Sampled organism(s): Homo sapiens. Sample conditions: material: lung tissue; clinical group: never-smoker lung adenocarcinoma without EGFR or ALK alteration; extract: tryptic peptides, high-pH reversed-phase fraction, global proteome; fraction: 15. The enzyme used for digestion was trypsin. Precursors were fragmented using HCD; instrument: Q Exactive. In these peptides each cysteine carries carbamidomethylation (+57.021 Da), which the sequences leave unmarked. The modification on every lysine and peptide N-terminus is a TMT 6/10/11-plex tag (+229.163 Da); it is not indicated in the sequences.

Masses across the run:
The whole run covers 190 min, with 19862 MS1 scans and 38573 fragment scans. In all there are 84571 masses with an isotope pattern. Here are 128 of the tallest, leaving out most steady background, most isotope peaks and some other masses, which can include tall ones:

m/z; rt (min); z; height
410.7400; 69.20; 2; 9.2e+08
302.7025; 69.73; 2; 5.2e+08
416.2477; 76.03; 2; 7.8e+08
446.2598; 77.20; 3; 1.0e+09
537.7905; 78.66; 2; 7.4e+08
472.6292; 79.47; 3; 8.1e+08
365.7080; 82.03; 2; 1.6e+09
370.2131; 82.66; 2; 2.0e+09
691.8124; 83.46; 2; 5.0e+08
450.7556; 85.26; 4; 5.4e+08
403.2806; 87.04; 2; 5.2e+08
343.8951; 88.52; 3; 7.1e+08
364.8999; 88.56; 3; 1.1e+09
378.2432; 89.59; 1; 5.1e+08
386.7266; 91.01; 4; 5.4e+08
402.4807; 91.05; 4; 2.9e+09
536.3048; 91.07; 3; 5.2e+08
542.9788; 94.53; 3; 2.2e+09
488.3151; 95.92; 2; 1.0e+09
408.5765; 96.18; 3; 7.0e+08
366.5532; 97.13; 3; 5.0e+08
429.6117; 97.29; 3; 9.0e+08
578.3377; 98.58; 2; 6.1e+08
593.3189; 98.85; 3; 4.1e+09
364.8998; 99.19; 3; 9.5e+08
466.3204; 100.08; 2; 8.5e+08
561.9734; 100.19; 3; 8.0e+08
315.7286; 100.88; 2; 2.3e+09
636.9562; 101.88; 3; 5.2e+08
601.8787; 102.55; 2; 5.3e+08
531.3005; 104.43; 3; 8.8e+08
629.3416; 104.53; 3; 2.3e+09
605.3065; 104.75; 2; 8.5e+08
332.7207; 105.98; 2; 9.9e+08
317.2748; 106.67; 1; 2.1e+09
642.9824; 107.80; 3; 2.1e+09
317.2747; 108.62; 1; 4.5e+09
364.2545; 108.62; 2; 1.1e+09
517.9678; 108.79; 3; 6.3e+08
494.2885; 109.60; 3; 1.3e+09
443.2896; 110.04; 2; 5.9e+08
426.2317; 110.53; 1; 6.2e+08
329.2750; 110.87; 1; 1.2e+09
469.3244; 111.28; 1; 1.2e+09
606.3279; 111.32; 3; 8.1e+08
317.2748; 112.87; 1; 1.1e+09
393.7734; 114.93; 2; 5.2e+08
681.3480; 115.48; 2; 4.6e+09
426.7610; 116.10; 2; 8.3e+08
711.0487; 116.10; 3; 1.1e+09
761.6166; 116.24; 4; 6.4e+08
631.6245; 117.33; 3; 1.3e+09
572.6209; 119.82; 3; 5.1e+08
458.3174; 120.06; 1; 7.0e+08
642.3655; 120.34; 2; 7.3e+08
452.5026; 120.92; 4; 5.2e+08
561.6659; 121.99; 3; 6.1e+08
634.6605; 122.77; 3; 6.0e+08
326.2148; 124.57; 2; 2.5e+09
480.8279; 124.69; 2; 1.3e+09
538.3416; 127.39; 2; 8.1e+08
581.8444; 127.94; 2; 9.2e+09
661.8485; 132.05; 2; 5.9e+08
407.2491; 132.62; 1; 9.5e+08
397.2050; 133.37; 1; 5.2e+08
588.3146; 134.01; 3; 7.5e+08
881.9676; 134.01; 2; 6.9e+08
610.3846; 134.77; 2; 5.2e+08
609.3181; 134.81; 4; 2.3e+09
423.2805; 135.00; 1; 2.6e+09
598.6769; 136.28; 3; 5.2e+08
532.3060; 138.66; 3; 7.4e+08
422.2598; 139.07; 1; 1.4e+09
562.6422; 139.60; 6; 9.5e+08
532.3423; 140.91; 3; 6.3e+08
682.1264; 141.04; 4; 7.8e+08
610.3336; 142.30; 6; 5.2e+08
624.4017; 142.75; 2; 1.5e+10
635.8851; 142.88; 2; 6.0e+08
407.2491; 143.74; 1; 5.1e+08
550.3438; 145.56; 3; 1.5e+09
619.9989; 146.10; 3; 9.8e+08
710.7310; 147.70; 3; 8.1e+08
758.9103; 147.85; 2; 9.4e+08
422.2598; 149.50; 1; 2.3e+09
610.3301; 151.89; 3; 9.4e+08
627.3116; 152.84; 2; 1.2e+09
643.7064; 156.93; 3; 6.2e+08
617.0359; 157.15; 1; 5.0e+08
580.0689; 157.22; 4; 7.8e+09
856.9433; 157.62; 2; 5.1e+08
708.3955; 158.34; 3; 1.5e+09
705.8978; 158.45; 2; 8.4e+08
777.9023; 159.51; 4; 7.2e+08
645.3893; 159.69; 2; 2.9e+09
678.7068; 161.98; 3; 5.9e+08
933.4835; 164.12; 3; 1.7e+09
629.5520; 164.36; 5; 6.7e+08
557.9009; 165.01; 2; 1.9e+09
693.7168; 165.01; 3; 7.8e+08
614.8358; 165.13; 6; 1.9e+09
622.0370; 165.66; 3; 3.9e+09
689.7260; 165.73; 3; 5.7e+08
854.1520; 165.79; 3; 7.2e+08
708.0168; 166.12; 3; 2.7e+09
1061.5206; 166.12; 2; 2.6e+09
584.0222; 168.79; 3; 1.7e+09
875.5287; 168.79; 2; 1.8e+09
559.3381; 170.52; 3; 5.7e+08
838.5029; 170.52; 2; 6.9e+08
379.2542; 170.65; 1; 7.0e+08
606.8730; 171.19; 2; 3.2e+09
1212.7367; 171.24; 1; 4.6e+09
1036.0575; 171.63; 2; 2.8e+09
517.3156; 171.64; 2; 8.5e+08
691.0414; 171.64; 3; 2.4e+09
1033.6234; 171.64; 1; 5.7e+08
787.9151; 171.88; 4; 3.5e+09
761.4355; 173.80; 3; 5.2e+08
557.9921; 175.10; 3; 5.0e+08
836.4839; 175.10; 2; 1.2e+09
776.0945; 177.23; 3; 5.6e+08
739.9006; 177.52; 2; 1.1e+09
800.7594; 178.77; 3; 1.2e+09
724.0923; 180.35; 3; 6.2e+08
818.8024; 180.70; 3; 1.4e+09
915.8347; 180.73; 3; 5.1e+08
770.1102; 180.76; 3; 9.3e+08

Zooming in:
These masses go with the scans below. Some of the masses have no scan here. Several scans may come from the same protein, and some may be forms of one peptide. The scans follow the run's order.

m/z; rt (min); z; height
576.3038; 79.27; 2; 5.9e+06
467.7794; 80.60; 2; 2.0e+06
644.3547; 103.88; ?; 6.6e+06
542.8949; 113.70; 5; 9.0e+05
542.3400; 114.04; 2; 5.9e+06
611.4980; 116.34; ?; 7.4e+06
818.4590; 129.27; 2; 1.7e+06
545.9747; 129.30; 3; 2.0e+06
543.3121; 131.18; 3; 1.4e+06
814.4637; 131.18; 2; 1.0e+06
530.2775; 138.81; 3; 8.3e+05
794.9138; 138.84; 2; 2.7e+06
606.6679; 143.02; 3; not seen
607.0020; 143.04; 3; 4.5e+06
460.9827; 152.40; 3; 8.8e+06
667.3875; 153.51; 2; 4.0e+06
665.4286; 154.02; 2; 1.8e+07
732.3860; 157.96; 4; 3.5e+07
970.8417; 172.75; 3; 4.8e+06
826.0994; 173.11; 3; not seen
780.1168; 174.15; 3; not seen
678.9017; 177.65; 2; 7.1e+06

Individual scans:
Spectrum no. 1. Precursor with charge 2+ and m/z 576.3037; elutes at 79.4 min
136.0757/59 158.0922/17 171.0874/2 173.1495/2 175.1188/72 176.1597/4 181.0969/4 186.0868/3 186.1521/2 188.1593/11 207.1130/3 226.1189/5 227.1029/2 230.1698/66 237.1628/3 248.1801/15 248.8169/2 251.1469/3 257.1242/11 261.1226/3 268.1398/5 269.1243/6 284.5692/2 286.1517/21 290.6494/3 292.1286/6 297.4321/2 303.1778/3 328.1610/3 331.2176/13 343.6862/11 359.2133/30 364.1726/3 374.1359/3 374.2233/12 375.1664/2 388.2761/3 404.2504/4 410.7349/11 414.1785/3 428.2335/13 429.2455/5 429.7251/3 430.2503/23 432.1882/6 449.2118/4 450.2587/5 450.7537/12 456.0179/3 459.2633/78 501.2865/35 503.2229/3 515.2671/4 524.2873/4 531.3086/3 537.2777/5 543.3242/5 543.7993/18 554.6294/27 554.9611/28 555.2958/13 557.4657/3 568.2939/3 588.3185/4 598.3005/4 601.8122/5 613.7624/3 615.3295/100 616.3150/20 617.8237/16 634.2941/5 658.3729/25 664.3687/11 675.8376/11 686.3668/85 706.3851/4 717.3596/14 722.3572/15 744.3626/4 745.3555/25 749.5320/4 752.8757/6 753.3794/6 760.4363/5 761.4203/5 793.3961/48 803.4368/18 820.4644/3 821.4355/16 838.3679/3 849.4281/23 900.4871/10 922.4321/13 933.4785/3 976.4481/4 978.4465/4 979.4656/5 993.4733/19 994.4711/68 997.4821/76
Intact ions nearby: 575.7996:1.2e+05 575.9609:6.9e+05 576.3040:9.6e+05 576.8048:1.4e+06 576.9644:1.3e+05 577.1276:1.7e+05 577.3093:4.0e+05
Putative peptide: EAANAYQR
Probability correct: 0.99
Identified fragments: 615.33 is b4, 686.37 is b5, 175.12 is y1, 230.17 is tag ion, 136.08 is immonium Y, 793.40 is y7, 501.29 is b3, 359.21 is b1, 658.37 is a5, 430.25 is b2, 849.43 is b6, 286.15 is y2-NH3, 158.09 is y1-NH3, 821.44 is a6, 722.36 is y6, 331.22 is a1, 257.12 is internal-AAN, 537.28 is y4, 634.29 is y5-NH3, 449.21 is y3-NH3, 598.30 is b4-NH3, 328.16 is internal-AANA, 303.18 is y2

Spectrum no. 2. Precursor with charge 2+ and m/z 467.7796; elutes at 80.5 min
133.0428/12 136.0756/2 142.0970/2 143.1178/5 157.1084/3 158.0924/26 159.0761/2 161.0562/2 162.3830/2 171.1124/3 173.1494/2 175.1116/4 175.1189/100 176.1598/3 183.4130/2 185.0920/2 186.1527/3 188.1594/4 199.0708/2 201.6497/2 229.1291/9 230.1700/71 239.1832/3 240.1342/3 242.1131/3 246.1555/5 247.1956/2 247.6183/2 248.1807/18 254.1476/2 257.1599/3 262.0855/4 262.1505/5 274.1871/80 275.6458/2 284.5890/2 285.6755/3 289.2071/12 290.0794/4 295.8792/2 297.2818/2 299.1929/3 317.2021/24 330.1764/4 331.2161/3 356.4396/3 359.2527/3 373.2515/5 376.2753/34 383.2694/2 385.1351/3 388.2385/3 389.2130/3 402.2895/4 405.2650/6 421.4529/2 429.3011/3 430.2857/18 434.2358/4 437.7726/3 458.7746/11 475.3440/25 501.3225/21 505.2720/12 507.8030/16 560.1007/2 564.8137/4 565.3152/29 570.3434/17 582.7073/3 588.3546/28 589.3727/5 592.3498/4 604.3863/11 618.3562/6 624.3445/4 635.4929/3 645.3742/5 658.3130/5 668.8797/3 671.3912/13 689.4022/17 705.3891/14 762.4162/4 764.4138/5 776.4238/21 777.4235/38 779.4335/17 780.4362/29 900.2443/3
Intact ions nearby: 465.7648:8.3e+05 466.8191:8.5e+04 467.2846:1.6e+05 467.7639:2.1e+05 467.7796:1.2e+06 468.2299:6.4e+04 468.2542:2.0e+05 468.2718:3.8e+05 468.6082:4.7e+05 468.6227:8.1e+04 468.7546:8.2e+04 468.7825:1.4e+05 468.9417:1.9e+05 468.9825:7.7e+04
Putative peptide: SIASTAR
Probability correct: 0.95
Identified fragments: 175.12 is y1, 230.17 is tag ion, 588.35 is b4, 158.09 is y1-NH3, 317.20 is b1, 501.32 is b3, 430.29 is b2, 689.40 is b5, 570.34 is b4-H2O, 671.39 is b5-H2O, 505.27 is y5, 289.21 is a1, 458.77 is precursor-H2O^2+, 229.13 is y2-NH3, 618.36 is y6, 246.16 is y2, 330.18 is y3-NH3, 434.24 is y4, 402.29 is a2, 157.11 is y1-H2O

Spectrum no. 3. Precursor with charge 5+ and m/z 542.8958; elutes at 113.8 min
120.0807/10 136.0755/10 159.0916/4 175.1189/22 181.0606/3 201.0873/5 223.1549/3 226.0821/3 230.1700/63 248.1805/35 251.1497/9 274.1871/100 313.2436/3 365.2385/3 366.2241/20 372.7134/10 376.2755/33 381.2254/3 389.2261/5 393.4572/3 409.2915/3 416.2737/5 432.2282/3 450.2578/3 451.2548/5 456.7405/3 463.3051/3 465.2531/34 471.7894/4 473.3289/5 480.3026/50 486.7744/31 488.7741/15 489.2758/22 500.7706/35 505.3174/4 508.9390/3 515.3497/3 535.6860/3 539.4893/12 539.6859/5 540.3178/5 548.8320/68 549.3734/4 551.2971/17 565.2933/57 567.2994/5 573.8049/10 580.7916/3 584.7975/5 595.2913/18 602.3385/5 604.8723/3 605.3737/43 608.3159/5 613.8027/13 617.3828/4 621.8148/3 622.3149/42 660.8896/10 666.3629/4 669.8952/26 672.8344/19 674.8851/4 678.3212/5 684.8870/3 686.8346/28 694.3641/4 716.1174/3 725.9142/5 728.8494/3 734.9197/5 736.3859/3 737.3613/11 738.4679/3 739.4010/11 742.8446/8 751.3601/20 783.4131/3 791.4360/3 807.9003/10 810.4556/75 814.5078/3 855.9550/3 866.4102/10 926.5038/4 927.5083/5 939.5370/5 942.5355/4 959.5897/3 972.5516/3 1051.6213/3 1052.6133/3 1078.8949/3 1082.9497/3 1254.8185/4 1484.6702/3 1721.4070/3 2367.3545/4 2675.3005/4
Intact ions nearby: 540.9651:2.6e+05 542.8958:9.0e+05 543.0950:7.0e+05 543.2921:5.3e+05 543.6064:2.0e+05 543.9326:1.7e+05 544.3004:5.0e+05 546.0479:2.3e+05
Putative peptide: TRQEQGAENEELHQLWRK
Probability correct: 0.99
Identified fragments: 548.83 is y6^2+, 230.17 is tag ion, 565.29 is b8^2+, 480.30 is y5^2+, 605.37 is y7^2+, 622.31 is b9^2+, 500.77 is b7^2+, 465.25 is b6^2+, 376.28 is y1, 686.83 is b10^2+, 669.90 is y8^2+, 751.36 is b11^2+, 366.22 is y6^3+, 613.80 is b9-NH3^2+, 539.49 is precursor-NH3^5+, 372.71 is b4^2+, 807.90 is b12^2+, 660.89 is y8-H2O^2+, 251.15 is internal-LH, 742.84 is b11-NH3^2+, 416.27 is y4^2+, 540.32 is y6-NH3^2+, 201.09 is internal-AE, 678.32 is b10-NH3^2+, 539.69 is precursor-NH3^5+ 13C, 159.09 is immonium W, 471.79 is y5-NH3^2+, 223.15 is internal-LH-CO, 1484.67 is b11-NH3, 855.96 is y11^2+, 959.59 is y5, 456.74 is b6-NH3^2+, 791.44 is y10^2+, 814.51 is y4-NH3, 515.35 is y2-NH3

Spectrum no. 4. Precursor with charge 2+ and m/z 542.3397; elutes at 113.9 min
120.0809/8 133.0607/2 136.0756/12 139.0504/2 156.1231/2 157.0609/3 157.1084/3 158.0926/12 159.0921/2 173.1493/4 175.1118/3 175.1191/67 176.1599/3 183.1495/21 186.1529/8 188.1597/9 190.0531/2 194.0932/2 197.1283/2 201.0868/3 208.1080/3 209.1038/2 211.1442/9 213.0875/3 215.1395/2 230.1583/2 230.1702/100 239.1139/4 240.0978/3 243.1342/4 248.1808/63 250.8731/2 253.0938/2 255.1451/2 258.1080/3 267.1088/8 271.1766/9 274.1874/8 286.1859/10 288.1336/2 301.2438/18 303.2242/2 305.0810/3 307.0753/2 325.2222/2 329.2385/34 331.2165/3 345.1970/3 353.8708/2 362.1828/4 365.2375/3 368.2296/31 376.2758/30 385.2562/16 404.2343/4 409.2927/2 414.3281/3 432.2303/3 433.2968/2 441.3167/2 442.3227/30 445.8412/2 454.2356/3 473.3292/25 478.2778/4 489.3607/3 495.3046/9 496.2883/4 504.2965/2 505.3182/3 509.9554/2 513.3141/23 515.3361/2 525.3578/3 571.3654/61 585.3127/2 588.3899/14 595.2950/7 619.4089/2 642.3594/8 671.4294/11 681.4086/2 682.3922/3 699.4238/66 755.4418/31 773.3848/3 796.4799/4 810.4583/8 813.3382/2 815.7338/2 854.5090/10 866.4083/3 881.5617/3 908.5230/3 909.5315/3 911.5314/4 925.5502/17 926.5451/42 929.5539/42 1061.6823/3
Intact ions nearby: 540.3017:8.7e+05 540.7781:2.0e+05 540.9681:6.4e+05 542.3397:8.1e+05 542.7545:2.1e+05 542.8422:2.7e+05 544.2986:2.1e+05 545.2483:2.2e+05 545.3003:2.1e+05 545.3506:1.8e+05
Putative peptide: VIEQPIR
Probability correct: 0.99
Identified fragments: 230.17 is tag ion, 175.12 is y1, 699.42 is b4, 571.37 is b3, 329.24 is b1, 368.23 is y3-NH3, 755.44 is y6, 442.32 is b2, 513.31 is y4, 183.15 is internal-PI-CO, 301.24 is a1, 385.26 is y3, 158.09 is y1-NH3, 671.43 is a4, 211.14 is internal-PI, 271.18 is y2-NH3, 495.30 is y4-H2O, 642.36 is y5, 243.13 is internal-IE, 496.29 is y4-NH3, 796.48 is b5, 414.33 is a2, 258.11 is internal-EQ, 682.39 is b4-NH3, 240.10 is internal-EQ-H2O, 157.11 is y1-H2O, 681.41 is b4-H2O, 215.14 is internal-IE-CO

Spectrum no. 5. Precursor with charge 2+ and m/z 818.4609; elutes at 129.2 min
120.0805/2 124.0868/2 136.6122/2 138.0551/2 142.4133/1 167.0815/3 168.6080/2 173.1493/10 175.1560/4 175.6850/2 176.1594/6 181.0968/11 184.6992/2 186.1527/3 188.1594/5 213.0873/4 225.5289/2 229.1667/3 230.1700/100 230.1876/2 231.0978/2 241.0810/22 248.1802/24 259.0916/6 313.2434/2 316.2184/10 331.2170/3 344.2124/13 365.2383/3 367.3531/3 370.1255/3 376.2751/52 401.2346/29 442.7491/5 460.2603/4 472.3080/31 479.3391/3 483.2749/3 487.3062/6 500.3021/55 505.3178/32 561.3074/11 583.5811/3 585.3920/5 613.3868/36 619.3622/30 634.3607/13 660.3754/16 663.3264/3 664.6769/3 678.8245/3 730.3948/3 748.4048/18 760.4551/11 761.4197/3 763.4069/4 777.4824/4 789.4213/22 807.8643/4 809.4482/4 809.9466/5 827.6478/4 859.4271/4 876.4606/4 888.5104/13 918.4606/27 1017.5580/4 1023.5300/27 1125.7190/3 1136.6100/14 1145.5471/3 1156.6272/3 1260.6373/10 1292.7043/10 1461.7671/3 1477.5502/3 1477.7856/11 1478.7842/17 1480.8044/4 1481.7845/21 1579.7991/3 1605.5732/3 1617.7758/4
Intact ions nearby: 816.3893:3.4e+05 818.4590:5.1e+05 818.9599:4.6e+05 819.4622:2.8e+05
Putative peptide: NGVIFQEGGEK
Probability correct: 0.99
Identified fragments: 230.17 is tag ion, 500.30 is b3, 376.28 is y1, 613.39 is b4, 505.32 is y2, 472.31 is a3, 619.36 is y4, 401.23 is b2, 1023.53 is y7, 748.40 is y5, 1136.61 is y8, 344.21 is b1, 888.51 is b6, 760.46 is b5, 1292.70 is y10, 316.22 is a1, 1260.64 is b10, 487.31 is y2-H2O, 585.39 is a4, 809.95 is precursor-NH3^2+, 1017.56 is b7, 859.43 is y6-NH3, 876.46 is y6, 809.45 is precursor-H2O^2+, 483.27 is b3-NH3, 730.39 is y5-H2O, 120.08 is immonium F

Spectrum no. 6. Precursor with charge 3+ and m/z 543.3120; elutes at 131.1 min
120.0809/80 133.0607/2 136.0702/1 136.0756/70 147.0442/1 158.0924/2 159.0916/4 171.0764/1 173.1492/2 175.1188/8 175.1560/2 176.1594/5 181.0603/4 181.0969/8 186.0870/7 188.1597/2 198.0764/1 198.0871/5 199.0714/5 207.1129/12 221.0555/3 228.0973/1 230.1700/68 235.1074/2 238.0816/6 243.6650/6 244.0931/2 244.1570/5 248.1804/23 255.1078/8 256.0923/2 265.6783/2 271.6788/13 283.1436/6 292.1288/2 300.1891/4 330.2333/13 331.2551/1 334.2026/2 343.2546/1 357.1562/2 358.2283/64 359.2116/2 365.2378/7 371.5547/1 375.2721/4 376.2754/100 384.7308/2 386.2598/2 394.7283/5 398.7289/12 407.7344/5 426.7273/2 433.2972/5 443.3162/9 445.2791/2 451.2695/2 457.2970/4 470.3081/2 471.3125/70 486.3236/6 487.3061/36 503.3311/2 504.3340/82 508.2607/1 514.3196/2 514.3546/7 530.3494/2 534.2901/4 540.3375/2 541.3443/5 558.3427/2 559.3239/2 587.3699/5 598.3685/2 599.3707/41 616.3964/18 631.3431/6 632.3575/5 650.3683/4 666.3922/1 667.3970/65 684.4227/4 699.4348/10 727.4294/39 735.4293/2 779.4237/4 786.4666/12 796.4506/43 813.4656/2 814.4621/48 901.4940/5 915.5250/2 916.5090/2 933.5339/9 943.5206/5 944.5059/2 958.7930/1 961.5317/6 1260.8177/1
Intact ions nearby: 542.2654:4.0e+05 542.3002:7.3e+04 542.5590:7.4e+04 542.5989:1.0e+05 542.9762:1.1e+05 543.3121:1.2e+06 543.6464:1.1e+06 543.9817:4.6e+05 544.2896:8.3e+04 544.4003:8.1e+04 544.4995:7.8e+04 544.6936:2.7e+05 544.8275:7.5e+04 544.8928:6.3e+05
Putative peptide: QLAGQSFYQK
Probability correct: 0.99
Identified fragments: 376.28 is y1, 504.33 is y2, 120.08 is immonium F, 471.31 is b2, 136.08 is immonium Y, 230.17 is tag ion, 667.40 is y3, 358.23 is b1, 814.46 is b6, 796.45 is b6-H2O, 599.37 is b4, 727.43 is b5, 487.31 is y2-NH3, 330.23 is a1, 207.11 is internal-SF-CO, 786.47 is a6, 699.43 is a5, 443.32 is a2, 933.53 is a7, 186.09 is internal-GQ, 514.35 is a3, 961.53 is b7, 486.32 is y2-H2O, 244.16 is y2-NH3^2+, 943.52 is b7-H2O, 901.49 is y5, 407.73 is y4^2+, 650.37 is y3-NH3, 235.11 is internal-SF, 292.13 is internal-YQ, 334.20 is y3^2+, 944.51 is b7-NH3, 158.09 is internal-GQ-CO

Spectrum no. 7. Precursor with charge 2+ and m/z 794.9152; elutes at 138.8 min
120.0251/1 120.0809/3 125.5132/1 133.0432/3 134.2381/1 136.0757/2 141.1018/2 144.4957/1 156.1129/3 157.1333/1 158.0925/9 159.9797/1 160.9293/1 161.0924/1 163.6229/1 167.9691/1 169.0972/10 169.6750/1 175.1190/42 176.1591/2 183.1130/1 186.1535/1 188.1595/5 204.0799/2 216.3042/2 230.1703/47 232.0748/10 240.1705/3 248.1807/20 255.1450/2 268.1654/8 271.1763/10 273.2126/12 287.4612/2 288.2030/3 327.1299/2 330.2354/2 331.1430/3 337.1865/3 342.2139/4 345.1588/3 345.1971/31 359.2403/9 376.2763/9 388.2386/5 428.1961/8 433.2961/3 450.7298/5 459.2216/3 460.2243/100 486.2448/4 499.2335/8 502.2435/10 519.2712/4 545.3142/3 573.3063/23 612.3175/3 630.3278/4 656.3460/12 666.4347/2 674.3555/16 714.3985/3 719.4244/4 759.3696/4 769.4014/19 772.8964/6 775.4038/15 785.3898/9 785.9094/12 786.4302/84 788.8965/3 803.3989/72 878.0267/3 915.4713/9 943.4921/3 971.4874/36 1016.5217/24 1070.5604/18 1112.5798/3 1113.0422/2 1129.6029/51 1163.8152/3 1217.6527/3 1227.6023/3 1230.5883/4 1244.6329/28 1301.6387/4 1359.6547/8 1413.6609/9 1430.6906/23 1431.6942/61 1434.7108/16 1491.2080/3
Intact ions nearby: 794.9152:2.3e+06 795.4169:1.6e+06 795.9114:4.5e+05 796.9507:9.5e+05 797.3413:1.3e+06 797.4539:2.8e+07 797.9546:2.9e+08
Putative peptide: DDITEPAVCALR
Probability correct: 0.99
Identified fragments: 460.22 is b2, 786.43 is y7, 803.40 is b5, 1129.60 is y10, 230.17 is tag ion, 175.12 is y1, 971.49 is b7, 345.20 is b1, 1244.63 is y11, 1016.52 is y9, 573.31 is b3, 769.40 is y7-NH3, 1070.56 is b8, 674.36 is b4, 775.40 is a5, 785.91 is precursor-H2O^2+, 656.35 is b4-H2O, 232.07 is internal-CA, 169.10 is internal-PA, 502.24 is y4-NH3, 271.18 is y2-NH3, 158.09 is y1-NH3, 915.47 is y8, 359.24 is y3, 785.39 is b5-H2O, 499.23 is internal-PAVCA, 428.20 is internal-PAVC, 268.17 is internal-PAV, 519.27 is y4, 342.21 is y3-NH3, 1230.59 is b9, 612.32 is internal-PAVCAL, 133.04 is immonium C(cam), 1227.60 is y11-NH3, 545.31 is a3, 943.49 is a7, 345.16 is internal-CAL, 288.20 is y2, 331.14 is internal-AVC, 1112.58 is y10-NH3, 141.10 is internal-PA-CO, 204.08 is internal-CA-CO

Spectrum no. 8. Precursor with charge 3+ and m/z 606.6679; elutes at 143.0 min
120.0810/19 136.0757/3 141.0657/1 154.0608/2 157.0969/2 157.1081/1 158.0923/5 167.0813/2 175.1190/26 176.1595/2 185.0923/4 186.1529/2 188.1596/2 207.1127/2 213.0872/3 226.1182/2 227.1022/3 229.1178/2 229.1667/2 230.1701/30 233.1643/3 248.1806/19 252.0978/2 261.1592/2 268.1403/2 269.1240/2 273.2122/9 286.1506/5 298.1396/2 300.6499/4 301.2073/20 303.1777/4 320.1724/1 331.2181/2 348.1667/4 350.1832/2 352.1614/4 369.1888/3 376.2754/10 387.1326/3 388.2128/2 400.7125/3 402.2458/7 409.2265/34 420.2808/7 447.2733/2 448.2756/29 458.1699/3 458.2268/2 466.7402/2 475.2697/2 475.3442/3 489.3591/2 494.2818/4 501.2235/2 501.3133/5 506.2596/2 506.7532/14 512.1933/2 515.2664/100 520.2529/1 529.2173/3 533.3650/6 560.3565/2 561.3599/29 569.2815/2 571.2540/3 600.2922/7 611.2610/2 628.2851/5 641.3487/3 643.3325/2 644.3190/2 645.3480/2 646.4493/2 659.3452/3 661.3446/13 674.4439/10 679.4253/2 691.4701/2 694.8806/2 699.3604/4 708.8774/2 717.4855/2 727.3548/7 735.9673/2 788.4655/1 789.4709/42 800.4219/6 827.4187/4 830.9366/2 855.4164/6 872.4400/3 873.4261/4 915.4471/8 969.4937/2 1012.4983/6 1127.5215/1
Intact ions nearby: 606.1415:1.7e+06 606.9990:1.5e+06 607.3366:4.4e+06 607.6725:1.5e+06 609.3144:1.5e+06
Putative peptide: AFLLDPDRCVVQR
Probability correct: 0.99
Identified fragments: 515.27 is y8^2+, 789.47 is b5, 409.23 is y6^2+, 230.17 is tag ion, 448.28 is b2, 561.36 is b3, 175.12 is y1, 301.21 is b1, 120.08 is immonium F, 506.75 is y8-NH3^2+, 661.34 is y5, 674.44 is b4, 273.21 is a1, 915.45 is y7-NH3, 727.35 is internal-PDRCVV, 420.28 is a2, 402.25 is y3, 1012.50 is y8-NH3, 800.42 is y6-NH3, 533.37 is a3, 286.15 is y2-NH3, 501.31 is y4, 158.09 is y1-NH3, 628.29 is internal-PDRCV, 303.18 is y2, 185.09 is internal-DP-CO, 400.71 is y6-NH3^2+, 369.19 is internal-PDR, 213.09 is internal-DP, 233.16 is internal-FL-CO, 529.22 is internal-PDRC, 659.35 is b9^2+, 466.74 is y7^2+, 644.32 is y5-NH3, 261.16 is internal-FL, 506.26 is y8-H2O^2+, 458.23 is y7-NH3^2+, 229.12 is internal-LD, 708.88 is b10^2+, 646.45 is a4, 1127.52 is y9-NH3, 157.11 is y1-H2O

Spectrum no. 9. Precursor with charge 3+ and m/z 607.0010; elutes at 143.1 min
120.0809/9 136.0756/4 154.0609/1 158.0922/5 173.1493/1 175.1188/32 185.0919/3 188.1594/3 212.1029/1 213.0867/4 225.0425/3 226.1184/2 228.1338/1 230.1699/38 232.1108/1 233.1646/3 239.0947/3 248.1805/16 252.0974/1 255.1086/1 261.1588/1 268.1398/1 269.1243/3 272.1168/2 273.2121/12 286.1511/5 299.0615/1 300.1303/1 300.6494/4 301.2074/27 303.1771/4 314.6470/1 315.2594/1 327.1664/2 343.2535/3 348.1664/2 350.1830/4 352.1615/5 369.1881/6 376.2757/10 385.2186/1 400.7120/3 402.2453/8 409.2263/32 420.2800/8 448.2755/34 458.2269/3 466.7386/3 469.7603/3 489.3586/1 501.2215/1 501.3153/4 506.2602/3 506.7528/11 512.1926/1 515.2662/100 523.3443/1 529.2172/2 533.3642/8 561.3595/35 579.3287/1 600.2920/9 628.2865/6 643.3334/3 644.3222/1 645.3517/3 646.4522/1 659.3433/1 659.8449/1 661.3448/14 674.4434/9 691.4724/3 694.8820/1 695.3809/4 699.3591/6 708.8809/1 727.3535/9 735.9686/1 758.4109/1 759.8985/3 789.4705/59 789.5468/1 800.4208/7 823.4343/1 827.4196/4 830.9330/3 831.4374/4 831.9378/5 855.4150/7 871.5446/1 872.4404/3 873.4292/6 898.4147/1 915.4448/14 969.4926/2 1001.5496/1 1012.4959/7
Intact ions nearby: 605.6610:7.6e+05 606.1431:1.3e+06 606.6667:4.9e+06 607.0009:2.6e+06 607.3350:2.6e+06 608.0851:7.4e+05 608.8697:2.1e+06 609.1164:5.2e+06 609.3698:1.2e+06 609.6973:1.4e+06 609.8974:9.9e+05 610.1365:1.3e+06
Putative peptide: AFLLDPDRCVVQR with an M+1 precursor
Probability correct: 0.99
Identified fragments: 515.27 is y8^2+, 789.47 is b5, 230.17 is tag ion, 561.36 is b3, 448.28 is b2, 409.23 is y6^2+, 175.12 is y1, 301.21 is b1, 661.34 is y5, 915.44 is y7-NH3, 273.21 is a1, 506.75 is y8-NH3^2+, 674.44 is b4, 120.08 is immonium F, 727.35 is internal-PDRCVV, 420.28 is a2, 533.36 is a3, 402.25 is y3, 800.42 is y6-NH3, 1012.50 is y8-NH3, 628.29 is internal-PDRCV, 369.19 is internal-PDR, 158.09 is y1-NH3, 286.15 is y2-NH3, 501.32 is y4, 303.18 is y2, 213.09 is internal-DP, 185.09 is internal-DP-CO, 466.74 is y7^2+, 400.71 is y6-NH3^2+, 233.16 is internal-FL-CO, 506.26 is y8-H2O^2+, 458.23 is y7-NH3^2+, 529.22 is internal-PDRC, 659.84 is b9^2+ 13C, 646.45 is a4, 708.88 is b10^2+, 659.34 is b9^2+, 1001.55 is b7, 644.32 is y5-NH3, 579.33 is b8^2+, 385.22 is y3-NH3, 758.41 is b11^2+, 261.16 is internal-FL, 228.13 is internal-VQ

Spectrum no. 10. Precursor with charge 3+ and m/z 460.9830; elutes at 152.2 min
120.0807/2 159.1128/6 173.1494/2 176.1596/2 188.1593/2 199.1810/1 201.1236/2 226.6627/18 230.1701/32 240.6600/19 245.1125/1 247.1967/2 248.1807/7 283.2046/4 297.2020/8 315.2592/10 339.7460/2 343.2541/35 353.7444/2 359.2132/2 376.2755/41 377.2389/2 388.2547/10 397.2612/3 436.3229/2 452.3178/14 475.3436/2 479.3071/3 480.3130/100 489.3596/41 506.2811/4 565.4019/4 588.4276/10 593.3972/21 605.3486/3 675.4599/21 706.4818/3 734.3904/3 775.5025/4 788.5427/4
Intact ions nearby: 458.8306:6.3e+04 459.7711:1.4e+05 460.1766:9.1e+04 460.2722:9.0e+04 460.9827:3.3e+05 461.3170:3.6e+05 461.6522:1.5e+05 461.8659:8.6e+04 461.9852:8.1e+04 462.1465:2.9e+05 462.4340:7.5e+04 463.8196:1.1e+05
Putative peptide: LHLLSVLK
Probability correct: 0.99
Identified fragments: 480.31 is b2, 376.28 is y1, 489.36 is y2, 343.25 is b1, 230.17 is tag ion, 675.46 is y4, 593.40 is b3, 240.66 is b2^2+, 452.32 is a2, 588.43 is y3, 315.26 is a1, 388.25 is b5-H2O^2+, 297.20 is b3^2+, 565.40 is a3, 788.54 is y5, 775.50 is b5-H2O, 706.48 is b4, 397.26 is b5^2+, 353.74 is b4^2+, 201.12 is internal-LS

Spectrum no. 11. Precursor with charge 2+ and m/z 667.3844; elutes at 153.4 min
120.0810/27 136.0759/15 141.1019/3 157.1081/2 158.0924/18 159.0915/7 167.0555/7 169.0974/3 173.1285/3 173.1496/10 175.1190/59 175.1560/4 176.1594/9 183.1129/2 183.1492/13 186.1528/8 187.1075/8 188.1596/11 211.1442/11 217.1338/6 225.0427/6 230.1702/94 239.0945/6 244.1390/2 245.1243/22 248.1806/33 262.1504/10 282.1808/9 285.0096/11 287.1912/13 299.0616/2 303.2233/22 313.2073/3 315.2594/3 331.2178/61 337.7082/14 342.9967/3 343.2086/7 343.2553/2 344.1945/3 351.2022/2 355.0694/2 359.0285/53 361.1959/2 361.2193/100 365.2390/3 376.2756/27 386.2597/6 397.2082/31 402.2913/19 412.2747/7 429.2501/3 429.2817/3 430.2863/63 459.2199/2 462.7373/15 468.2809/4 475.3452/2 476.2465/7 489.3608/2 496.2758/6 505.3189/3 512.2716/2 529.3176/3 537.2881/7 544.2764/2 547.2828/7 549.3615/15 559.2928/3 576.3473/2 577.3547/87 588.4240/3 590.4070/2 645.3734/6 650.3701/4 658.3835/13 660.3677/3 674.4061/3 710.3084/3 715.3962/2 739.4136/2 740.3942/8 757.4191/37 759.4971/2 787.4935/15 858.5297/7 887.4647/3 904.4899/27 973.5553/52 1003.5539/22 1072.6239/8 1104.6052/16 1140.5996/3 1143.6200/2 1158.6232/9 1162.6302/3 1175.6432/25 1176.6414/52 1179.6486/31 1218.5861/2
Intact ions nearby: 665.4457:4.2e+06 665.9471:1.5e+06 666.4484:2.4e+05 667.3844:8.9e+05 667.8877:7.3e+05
Putative peptide: TVFPLADVSR
Probability correct: 0.99
Identified fragments: 361.22 is y3, 230.17 is tag ion, 577.35 is b3, 430.29 is b2, 331.22 is b1, 175.12 is y1, 973.56 is b7, 757.42 is y7, 397.21 is internal-PLAD, 120.08 is immonium F, 904.49 is y8, 245.12 is y2-NH3, 303.22 is a1, 1003.55 is y9, 402.29 is a2, 158.09 is y1-NH3, 549.36 is a3, 787.49 is b5, 183.15 is internal-PL-CO, 658.38 is precursor-H2O^2+, 211.14 is internal-PL, 262.15 is y2, 282.18 is internal-PLA, 1072.62 is b8, 740.39 is y7-NH3, 187.11 is internal-VS, 547.28 is y5, 412.27 is b2-H2O, 858.53 is b6, 343.21 is y3-H2O, 476.25 is y4, 496.28 is internal-PLADV, 344.19 is y3-NH3, 660.37 is y6, 887.46 is y8-NH3, 674.41 is b4, 169.10 is internal-VS-H2O, 429.25 is internal-FPLA, 459.22 is y4-NH3, 759.50 is a5, 157.11 is y1-H2O, 244.14 is y2-H2O, 739.41 is y7-H2O

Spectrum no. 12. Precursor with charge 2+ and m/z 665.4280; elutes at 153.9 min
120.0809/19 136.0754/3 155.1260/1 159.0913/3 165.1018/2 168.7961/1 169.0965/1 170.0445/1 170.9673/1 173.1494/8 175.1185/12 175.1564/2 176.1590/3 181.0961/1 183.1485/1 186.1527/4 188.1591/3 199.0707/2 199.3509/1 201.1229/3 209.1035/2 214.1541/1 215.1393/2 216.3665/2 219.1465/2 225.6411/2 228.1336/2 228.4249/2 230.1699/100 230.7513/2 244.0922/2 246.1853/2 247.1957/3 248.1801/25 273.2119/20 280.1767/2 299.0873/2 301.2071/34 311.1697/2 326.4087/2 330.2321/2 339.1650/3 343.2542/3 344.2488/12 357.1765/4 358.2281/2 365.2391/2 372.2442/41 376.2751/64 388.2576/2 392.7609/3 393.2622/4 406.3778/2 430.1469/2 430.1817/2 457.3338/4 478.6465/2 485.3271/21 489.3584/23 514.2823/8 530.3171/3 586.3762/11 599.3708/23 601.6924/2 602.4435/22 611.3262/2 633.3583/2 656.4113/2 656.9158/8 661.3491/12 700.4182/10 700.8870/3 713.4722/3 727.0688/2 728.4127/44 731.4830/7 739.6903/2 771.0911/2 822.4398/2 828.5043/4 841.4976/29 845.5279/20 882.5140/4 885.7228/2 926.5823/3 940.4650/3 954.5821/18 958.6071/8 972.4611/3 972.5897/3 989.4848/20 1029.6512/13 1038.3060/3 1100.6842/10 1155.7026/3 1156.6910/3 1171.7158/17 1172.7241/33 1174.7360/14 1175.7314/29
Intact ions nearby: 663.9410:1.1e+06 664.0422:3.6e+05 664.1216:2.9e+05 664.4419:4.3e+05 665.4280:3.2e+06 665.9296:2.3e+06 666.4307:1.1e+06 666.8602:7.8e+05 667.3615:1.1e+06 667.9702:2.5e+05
Putative peptide: AALNELLK
Probability correct: 0.99
Identified fragments: 230.17 is tag ion, 376.28 is y1, 728.41 is b5, 372.24 is b2, 301.21 is b1, 841.50 is b6, 489.36 is y2, 599.37 is b4, 602.44 is y3, 485.33 is b3, 845.53 is y5, 273.21 is a1, 954.58 is b7, 1029.65 is y7, 344.25 is a2, 700.42 is a5, 656.92 is precursor-NH3^2+, 958.61 is y6, 731.48 is y4, 828.50 is y5-NH3, 357.18 is internal-LNE, 457.33 is a3, 713.47 is y4-H2O, 339.17 is internal-LNE-H2O, 926.58 is a7, 244.09 is internal-NE, 228.13 is internal-LN

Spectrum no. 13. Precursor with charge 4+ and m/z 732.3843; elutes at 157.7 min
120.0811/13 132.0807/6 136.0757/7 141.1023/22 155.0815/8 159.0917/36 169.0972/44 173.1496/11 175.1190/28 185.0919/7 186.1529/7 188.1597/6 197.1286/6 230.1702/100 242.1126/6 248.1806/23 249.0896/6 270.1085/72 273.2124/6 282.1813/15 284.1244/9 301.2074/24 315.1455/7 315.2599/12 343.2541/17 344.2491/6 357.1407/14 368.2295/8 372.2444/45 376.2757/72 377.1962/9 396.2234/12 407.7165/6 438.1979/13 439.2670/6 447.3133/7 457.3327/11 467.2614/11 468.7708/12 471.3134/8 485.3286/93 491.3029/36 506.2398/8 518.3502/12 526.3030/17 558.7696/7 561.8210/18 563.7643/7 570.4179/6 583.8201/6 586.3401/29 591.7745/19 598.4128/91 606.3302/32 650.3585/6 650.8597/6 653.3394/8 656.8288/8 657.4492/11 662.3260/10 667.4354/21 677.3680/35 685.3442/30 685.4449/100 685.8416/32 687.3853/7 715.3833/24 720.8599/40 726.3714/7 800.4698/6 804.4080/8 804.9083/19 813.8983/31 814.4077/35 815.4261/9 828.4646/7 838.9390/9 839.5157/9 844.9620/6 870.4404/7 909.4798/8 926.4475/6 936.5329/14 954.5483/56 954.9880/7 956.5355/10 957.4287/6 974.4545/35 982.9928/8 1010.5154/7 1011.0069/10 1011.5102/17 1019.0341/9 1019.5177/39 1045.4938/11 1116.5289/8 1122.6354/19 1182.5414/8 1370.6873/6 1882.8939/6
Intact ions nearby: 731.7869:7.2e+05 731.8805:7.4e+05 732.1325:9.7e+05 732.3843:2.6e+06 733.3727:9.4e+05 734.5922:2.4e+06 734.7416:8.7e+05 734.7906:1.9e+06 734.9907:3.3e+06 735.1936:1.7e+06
Putative peptide: AALLSPGDPAIWAGLM[+15.9949]AACHADDK with an M+1 precursor
Probability correct: 0.90
Other possibilities: AALLSPGDPAIW[+15.9949]AGLMAACHADDK with an M+1 precursor (prob. 0.05)
Identified fragments for the first candidate: 685.44 is b5, 230.17 is tag ion, 485.33 is b3, 598.41 is b4, 376.28 is y1, 270.11 is internal-PGD, 954.55 is b8, 372.24 is b2, 169.10 is internal-PA, 491.30 is y2, 159.09 is immonium W, 974.45 is y6, 677.37 is y4, 606.33 is y3, 301.21 is b1, 141.10 is internal-PA-CO, 667.44 is b5-H2O, 1122.64 is b10, 282.18 is internal-PAI, 357.14 is internal-SPGD, 936.53 is b8-H2O, 438.20 is internal-PGDPA, 457.33 is a3, 1045.49 is y7, 657.45 is a5, 284.12 is internal-DPA, 839.52 is b7, 155.08 is internal-PG, 1116.53 is y8, 558.77 is y8^2+, 185.09 is internal-SP, 315.15 is internal-WAG, 344.25 is a2, 570.42 is a4, 957.43 is y6-NH3, 407.72 is y5^2+, 242.11 is internal-SPG, 273.21 is a1

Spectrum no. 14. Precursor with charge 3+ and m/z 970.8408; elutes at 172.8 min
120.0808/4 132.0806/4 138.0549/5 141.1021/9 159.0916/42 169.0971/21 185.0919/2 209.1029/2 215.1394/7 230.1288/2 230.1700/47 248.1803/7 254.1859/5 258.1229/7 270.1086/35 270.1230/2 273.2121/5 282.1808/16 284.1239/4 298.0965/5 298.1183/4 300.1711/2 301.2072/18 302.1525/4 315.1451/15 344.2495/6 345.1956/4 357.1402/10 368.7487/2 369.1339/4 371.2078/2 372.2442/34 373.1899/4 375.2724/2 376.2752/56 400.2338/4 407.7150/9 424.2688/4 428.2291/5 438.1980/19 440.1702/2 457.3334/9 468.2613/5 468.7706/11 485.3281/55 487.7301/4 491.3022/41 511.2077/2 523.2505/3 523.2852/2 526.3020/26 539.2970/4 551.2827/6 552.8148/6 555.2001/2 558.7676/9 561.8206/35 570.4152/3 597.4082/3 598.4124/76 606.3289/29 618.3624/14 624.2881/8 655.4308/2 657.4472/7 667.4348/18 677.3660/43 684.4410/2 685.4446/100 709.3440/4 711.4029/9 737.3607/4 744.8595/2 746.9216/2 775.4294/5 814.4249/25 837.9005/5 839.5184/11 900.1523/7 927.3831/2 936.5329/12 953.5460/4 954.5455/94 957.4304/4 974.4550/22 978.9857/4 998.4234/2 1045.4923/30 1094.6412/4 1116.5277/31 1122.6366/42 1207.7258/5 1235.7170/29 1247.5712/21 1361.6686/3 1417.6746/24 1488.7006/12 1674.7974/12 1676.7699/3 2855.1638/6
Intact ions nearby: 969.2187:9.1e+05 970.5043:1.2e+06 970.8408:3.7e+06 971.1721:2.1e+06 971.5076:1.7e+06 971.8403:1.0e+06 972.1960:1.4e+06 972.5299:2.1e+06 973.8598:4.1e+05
Putative peptide: AALLSPGDPAIWAGLMAACHADDK with an M+1 precursor
Probability correct: 0.99
Identified fragments: 685.44 is b5, 954.55 is b8, 598.41 is b4, 376.28 is y1, 485.33 is b3, 230.17 is tag ion, 677.37 is y4, 1122.64 is b10, 159.09 is immonium W, 491.30 is y2, 270.11 is internal-PGD, 372.24 is b2, 1116.53 is y8, 1045.49 is y7, 606.33 is y3, 1235.72 is b11, 814.42 is y5, 1417.67 is y11, 974.46 is y6, 169.10 is internal-PA, 1247.57 is y9, 438.20 is internal-PGDPA, 301.21 is b1, 667.43 is b5-H2O, 282.18 is internal-PAI, 315.15 is internal-WAG, 936.53 is b8-H2O, 1674.80 is y13, 1488.70 is y12, 839.52 is b7, 357.14 is internal-SPGD, 141.10 is internal-PA-CO, 457.33 is a3, 407.72 is y5^2+, 558.77 is y8^2+, 624.29 is y9^2+, 258.12 is internal-WA, 657.45 is a5, 344.25 is a2, 551.28 is internal-PGDPAI, 298.10 is internal-CH, 273.21 is a1, 837.90 is y13^2+, 1207.73 is a11, 468.26 is internal-PAIW, 428.23 is internal-IWAG, 373.19 is internal-AGLM, 1094.64 is a10, 539.30 is internal-PAIWA, 302.15 is internal-GLM, 369.13 is internal-ACH, 284.12 is internal-DPA, 487.73 is y6^2+, 957.43 is y6-NH3, 709.34 is y11^2+, 570.42 is a4, 523.25 is y7^2+, 744.86 is y12^2+, 300.17 is internal-IW, 440.17 is internal-AACH, 371.21 is internal-AIW, 209.10 is internal-HA, 185.09 is internal-SP, 230.13 is internal-WA-CO

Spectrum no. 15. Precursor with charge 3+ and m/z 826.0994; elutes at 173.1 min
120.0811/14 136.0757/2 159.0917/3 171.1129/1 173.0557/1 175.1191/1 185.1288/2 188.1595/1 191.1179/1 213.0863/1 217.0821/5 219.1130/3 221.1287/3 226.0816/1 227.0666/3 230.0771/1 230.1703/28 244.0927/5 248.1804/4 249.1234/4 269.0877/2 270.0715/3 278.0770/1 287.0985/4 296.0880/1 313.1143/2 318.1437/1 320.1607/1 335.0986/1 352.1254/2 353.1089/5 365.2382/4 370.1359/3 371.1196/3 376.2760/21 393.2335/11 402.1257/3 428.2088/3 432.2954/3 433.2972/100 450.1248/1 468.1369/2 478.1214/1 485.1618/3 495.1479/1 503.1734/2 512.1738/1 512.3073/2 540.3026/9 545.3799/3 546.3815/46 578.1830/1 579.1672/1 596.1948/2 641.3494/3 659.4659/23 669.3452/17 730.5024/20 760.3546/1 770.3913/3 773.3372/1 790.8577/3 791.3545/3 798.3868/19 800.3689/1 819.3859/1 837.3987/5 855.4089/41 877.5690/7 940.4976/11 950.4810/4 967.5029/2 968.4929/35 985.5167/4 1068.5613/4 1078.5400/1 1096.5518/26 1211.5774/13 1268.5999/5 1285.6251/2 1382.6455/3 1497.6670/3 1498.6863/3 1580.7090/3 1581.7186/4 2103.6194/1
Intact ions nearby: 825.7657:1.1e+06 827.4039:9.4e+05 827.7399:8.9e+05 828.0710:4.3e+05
Putative peptide: YFEEGLQDGNDTFALLGK with an M+1 precursor
Probability correct: 0.99
Identified fragments: 433.30 is y2, 546.38 is y3, 855.41 is b5, 968.49 is b6, 230.17 is tag ion, 1096.55 is b7, 659.47 is y4, 376.28 is y1, 730.50 is y5, 798.39 is b4, 669.35 is b3, 120.08 is immonium F, 1211.58 is b8, 940.50 is a6, 393.23 is b1, 540.30 is b2, 877.57 is y6, 244.09 is internal-QD, 837.40 is b5-H2O, 217.08 is internal-DT, 1268.60 is b9, 950.48 is b6-H2O, 1581.72 is b12-H2O 13C, 249.12 is internal-TF, 1068.56 is a7, 287.10 is internal-DGN, 365.24 is a1, 641.35 is a3, 1382.65 is b10, 770.39 is a4, 1580.71 is b12-H2O, 219.11 is internal-FA, 1497.67 is b11, 221.13 is internal-TF-CO, 402.13 is internal-DGND, 136.08 is immonium Y, 185.13 is internal-AL, 512.31 is a2, 320.16 is internal-TFA, 230.08 is internal-ND, 1078.54 is b7-H2O, 173.06 is internal-DG, 171.11 is internal-GL, 191.12 is internal-FA-CO

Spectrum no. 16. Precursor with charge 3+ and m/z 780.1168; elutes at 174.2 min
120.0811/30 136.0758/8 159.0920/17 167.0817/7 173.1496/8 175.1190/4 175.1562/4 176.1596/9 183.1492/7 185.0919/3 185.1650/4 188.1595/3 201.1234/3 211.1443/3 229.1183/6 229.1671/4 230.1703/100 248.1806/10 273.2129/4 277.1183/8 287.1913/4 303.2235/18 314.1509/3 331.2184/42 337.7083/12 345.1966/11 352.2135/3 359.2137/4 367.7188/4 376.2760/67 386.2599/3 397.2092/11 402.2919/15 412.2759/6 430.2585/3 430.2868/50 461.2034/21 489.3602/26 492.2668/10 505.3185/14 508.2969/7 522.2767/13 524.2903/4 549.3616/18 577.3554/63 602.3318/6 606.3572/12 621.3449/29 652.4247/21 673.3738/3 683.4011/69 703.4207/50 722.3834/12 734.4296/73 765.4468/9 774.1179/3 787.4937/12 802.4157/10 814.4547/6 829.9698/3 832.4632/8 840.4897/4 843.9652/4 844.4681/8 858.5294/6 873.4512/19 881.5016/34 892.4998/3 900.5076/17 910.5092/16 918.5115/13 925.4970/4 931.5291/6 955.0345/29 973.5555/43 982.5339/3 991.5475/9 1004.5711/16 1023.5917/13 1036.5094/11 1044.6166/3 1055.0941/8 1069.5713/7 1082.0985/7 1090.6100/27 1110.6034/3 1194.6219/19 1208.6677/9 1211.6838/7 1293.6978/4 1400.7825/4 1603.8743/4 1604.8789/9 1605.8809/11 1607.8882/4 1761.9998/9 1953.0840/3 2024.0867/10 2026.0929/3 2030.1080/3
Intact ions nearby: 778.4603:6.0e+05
Against scan 11, the neutral mass is about 1004.57 Da heavier. Shared peaks include that scan's b1, b2, b3, b5, b6 and b7. Moved by the same mass: that scan's y7 to 1762.00 (y13 here).
Putative peptide: TVFPLADVSRIEEYLK
Probability correct: 0.99
Identified fragments: 230.17 is tag ion, 683.40 is y9^2+, 376.28 is y1, 577.36 is b3, 430.29 is b2, 973.56 is b7, 331.22 is b1, 881.50 is y13^2+, 120.08 is immonium F, 955.03 is y14^2+, 489.36 is y2, 652.42 is y3, 303.22 is a1, 549.36 is a3, 910.51 is y5, 1004.57 is y15^2+, 402.29 is a2, 1023.59 is y6, 787.49 is b5, 397.21 is internal-PLAD, 1762.00 is y13, 136.08 is immonium Y, 183.15 is internal-PL-CO, 858.53 is b6, 412.28 is b2-H2O, 843.97 is b13^2+, 925.50 is b14^2+, 774.12 is precursor-H2O^3+, 892.50 is y5-H2O, 211.14 is internal-PL

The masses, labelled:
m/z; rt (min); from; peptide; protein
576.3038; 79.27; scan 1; EAANAYQR; SKIC3
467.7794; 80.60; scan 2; SIASTAR; SKIC3
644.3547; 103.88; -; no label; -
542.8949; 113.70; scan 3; TRQEQGAENEELHQLWRK; SKIC3
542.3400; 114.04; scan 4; VIEQPIR; SYMPK
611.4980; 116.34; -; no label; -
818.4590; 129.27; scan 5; NGVIFQEGGEK; THOC2
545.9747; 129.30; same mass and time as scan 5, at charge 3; NGVIFQEGGEK; THOC2
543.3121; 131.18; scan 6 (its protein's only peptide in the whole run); QLAGQSFYQK; FBLIM1 (rests on one peptide)
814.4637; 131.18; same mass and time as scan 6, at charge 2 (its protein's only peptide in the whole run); QLAGQSFYQK; FBLIM1 (rests on one peptide)
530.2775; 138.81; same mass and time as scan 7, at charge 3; DDITEPAVCALR; JUP
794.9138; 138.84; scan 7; DDITEPAVCALR; JUP
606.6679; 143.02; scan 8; AFLLDPDRCVVQR; HGH1
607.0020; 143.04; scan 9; AFLLDPDRCVVQR with an M+1 precursor; HGH1
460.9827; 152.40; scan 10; LHLLSVLK; SYMPK
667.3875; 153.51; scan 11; TVFPLADVSR; CEMIP2
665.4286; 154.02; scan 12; AALNELLK; SKIC3
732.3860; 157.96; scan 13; AALLSPGDPAIWAGLM[+15.9949]AACHADDK with an M+1 precursor (site uncertain); SKIC3
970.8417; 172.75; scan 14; AALLSPGDPAIWAGLMAACHADDK with an M+1 precursor; SKIC3
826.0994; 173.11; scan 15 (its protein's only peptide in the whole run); YFEEGLQDGNDTFALLGK with an M+1 precursor; TTC21B (rests on one peptide)
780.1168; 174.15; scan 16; TVFPLADVSRIEEYLK; CEMIP2
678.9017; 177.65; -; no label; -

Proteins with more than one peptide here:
- Scans 1, 2, 3, 12, 13 and 14: 5 peptides of Superkiller complex protein 3 (SKIC3, Q6PGP7). These scans cover residues 145-162, 998-1005, 1143-1150, 1262-1285 and 1517-1523 of its 1564 residues.
- Scans 4 and 10: 2 peptides of Symplekin (SYMPK, Q92797). These scans cover residues 303-310 and 826-832 of its 1274 residues.
- Scans 11 and 16: 2 peptides of Cell surface hyaluronidase CEMIP2 (CEMIP2, Q9UHN6). These scans cover residues 1263-1278 of its 1383 residues.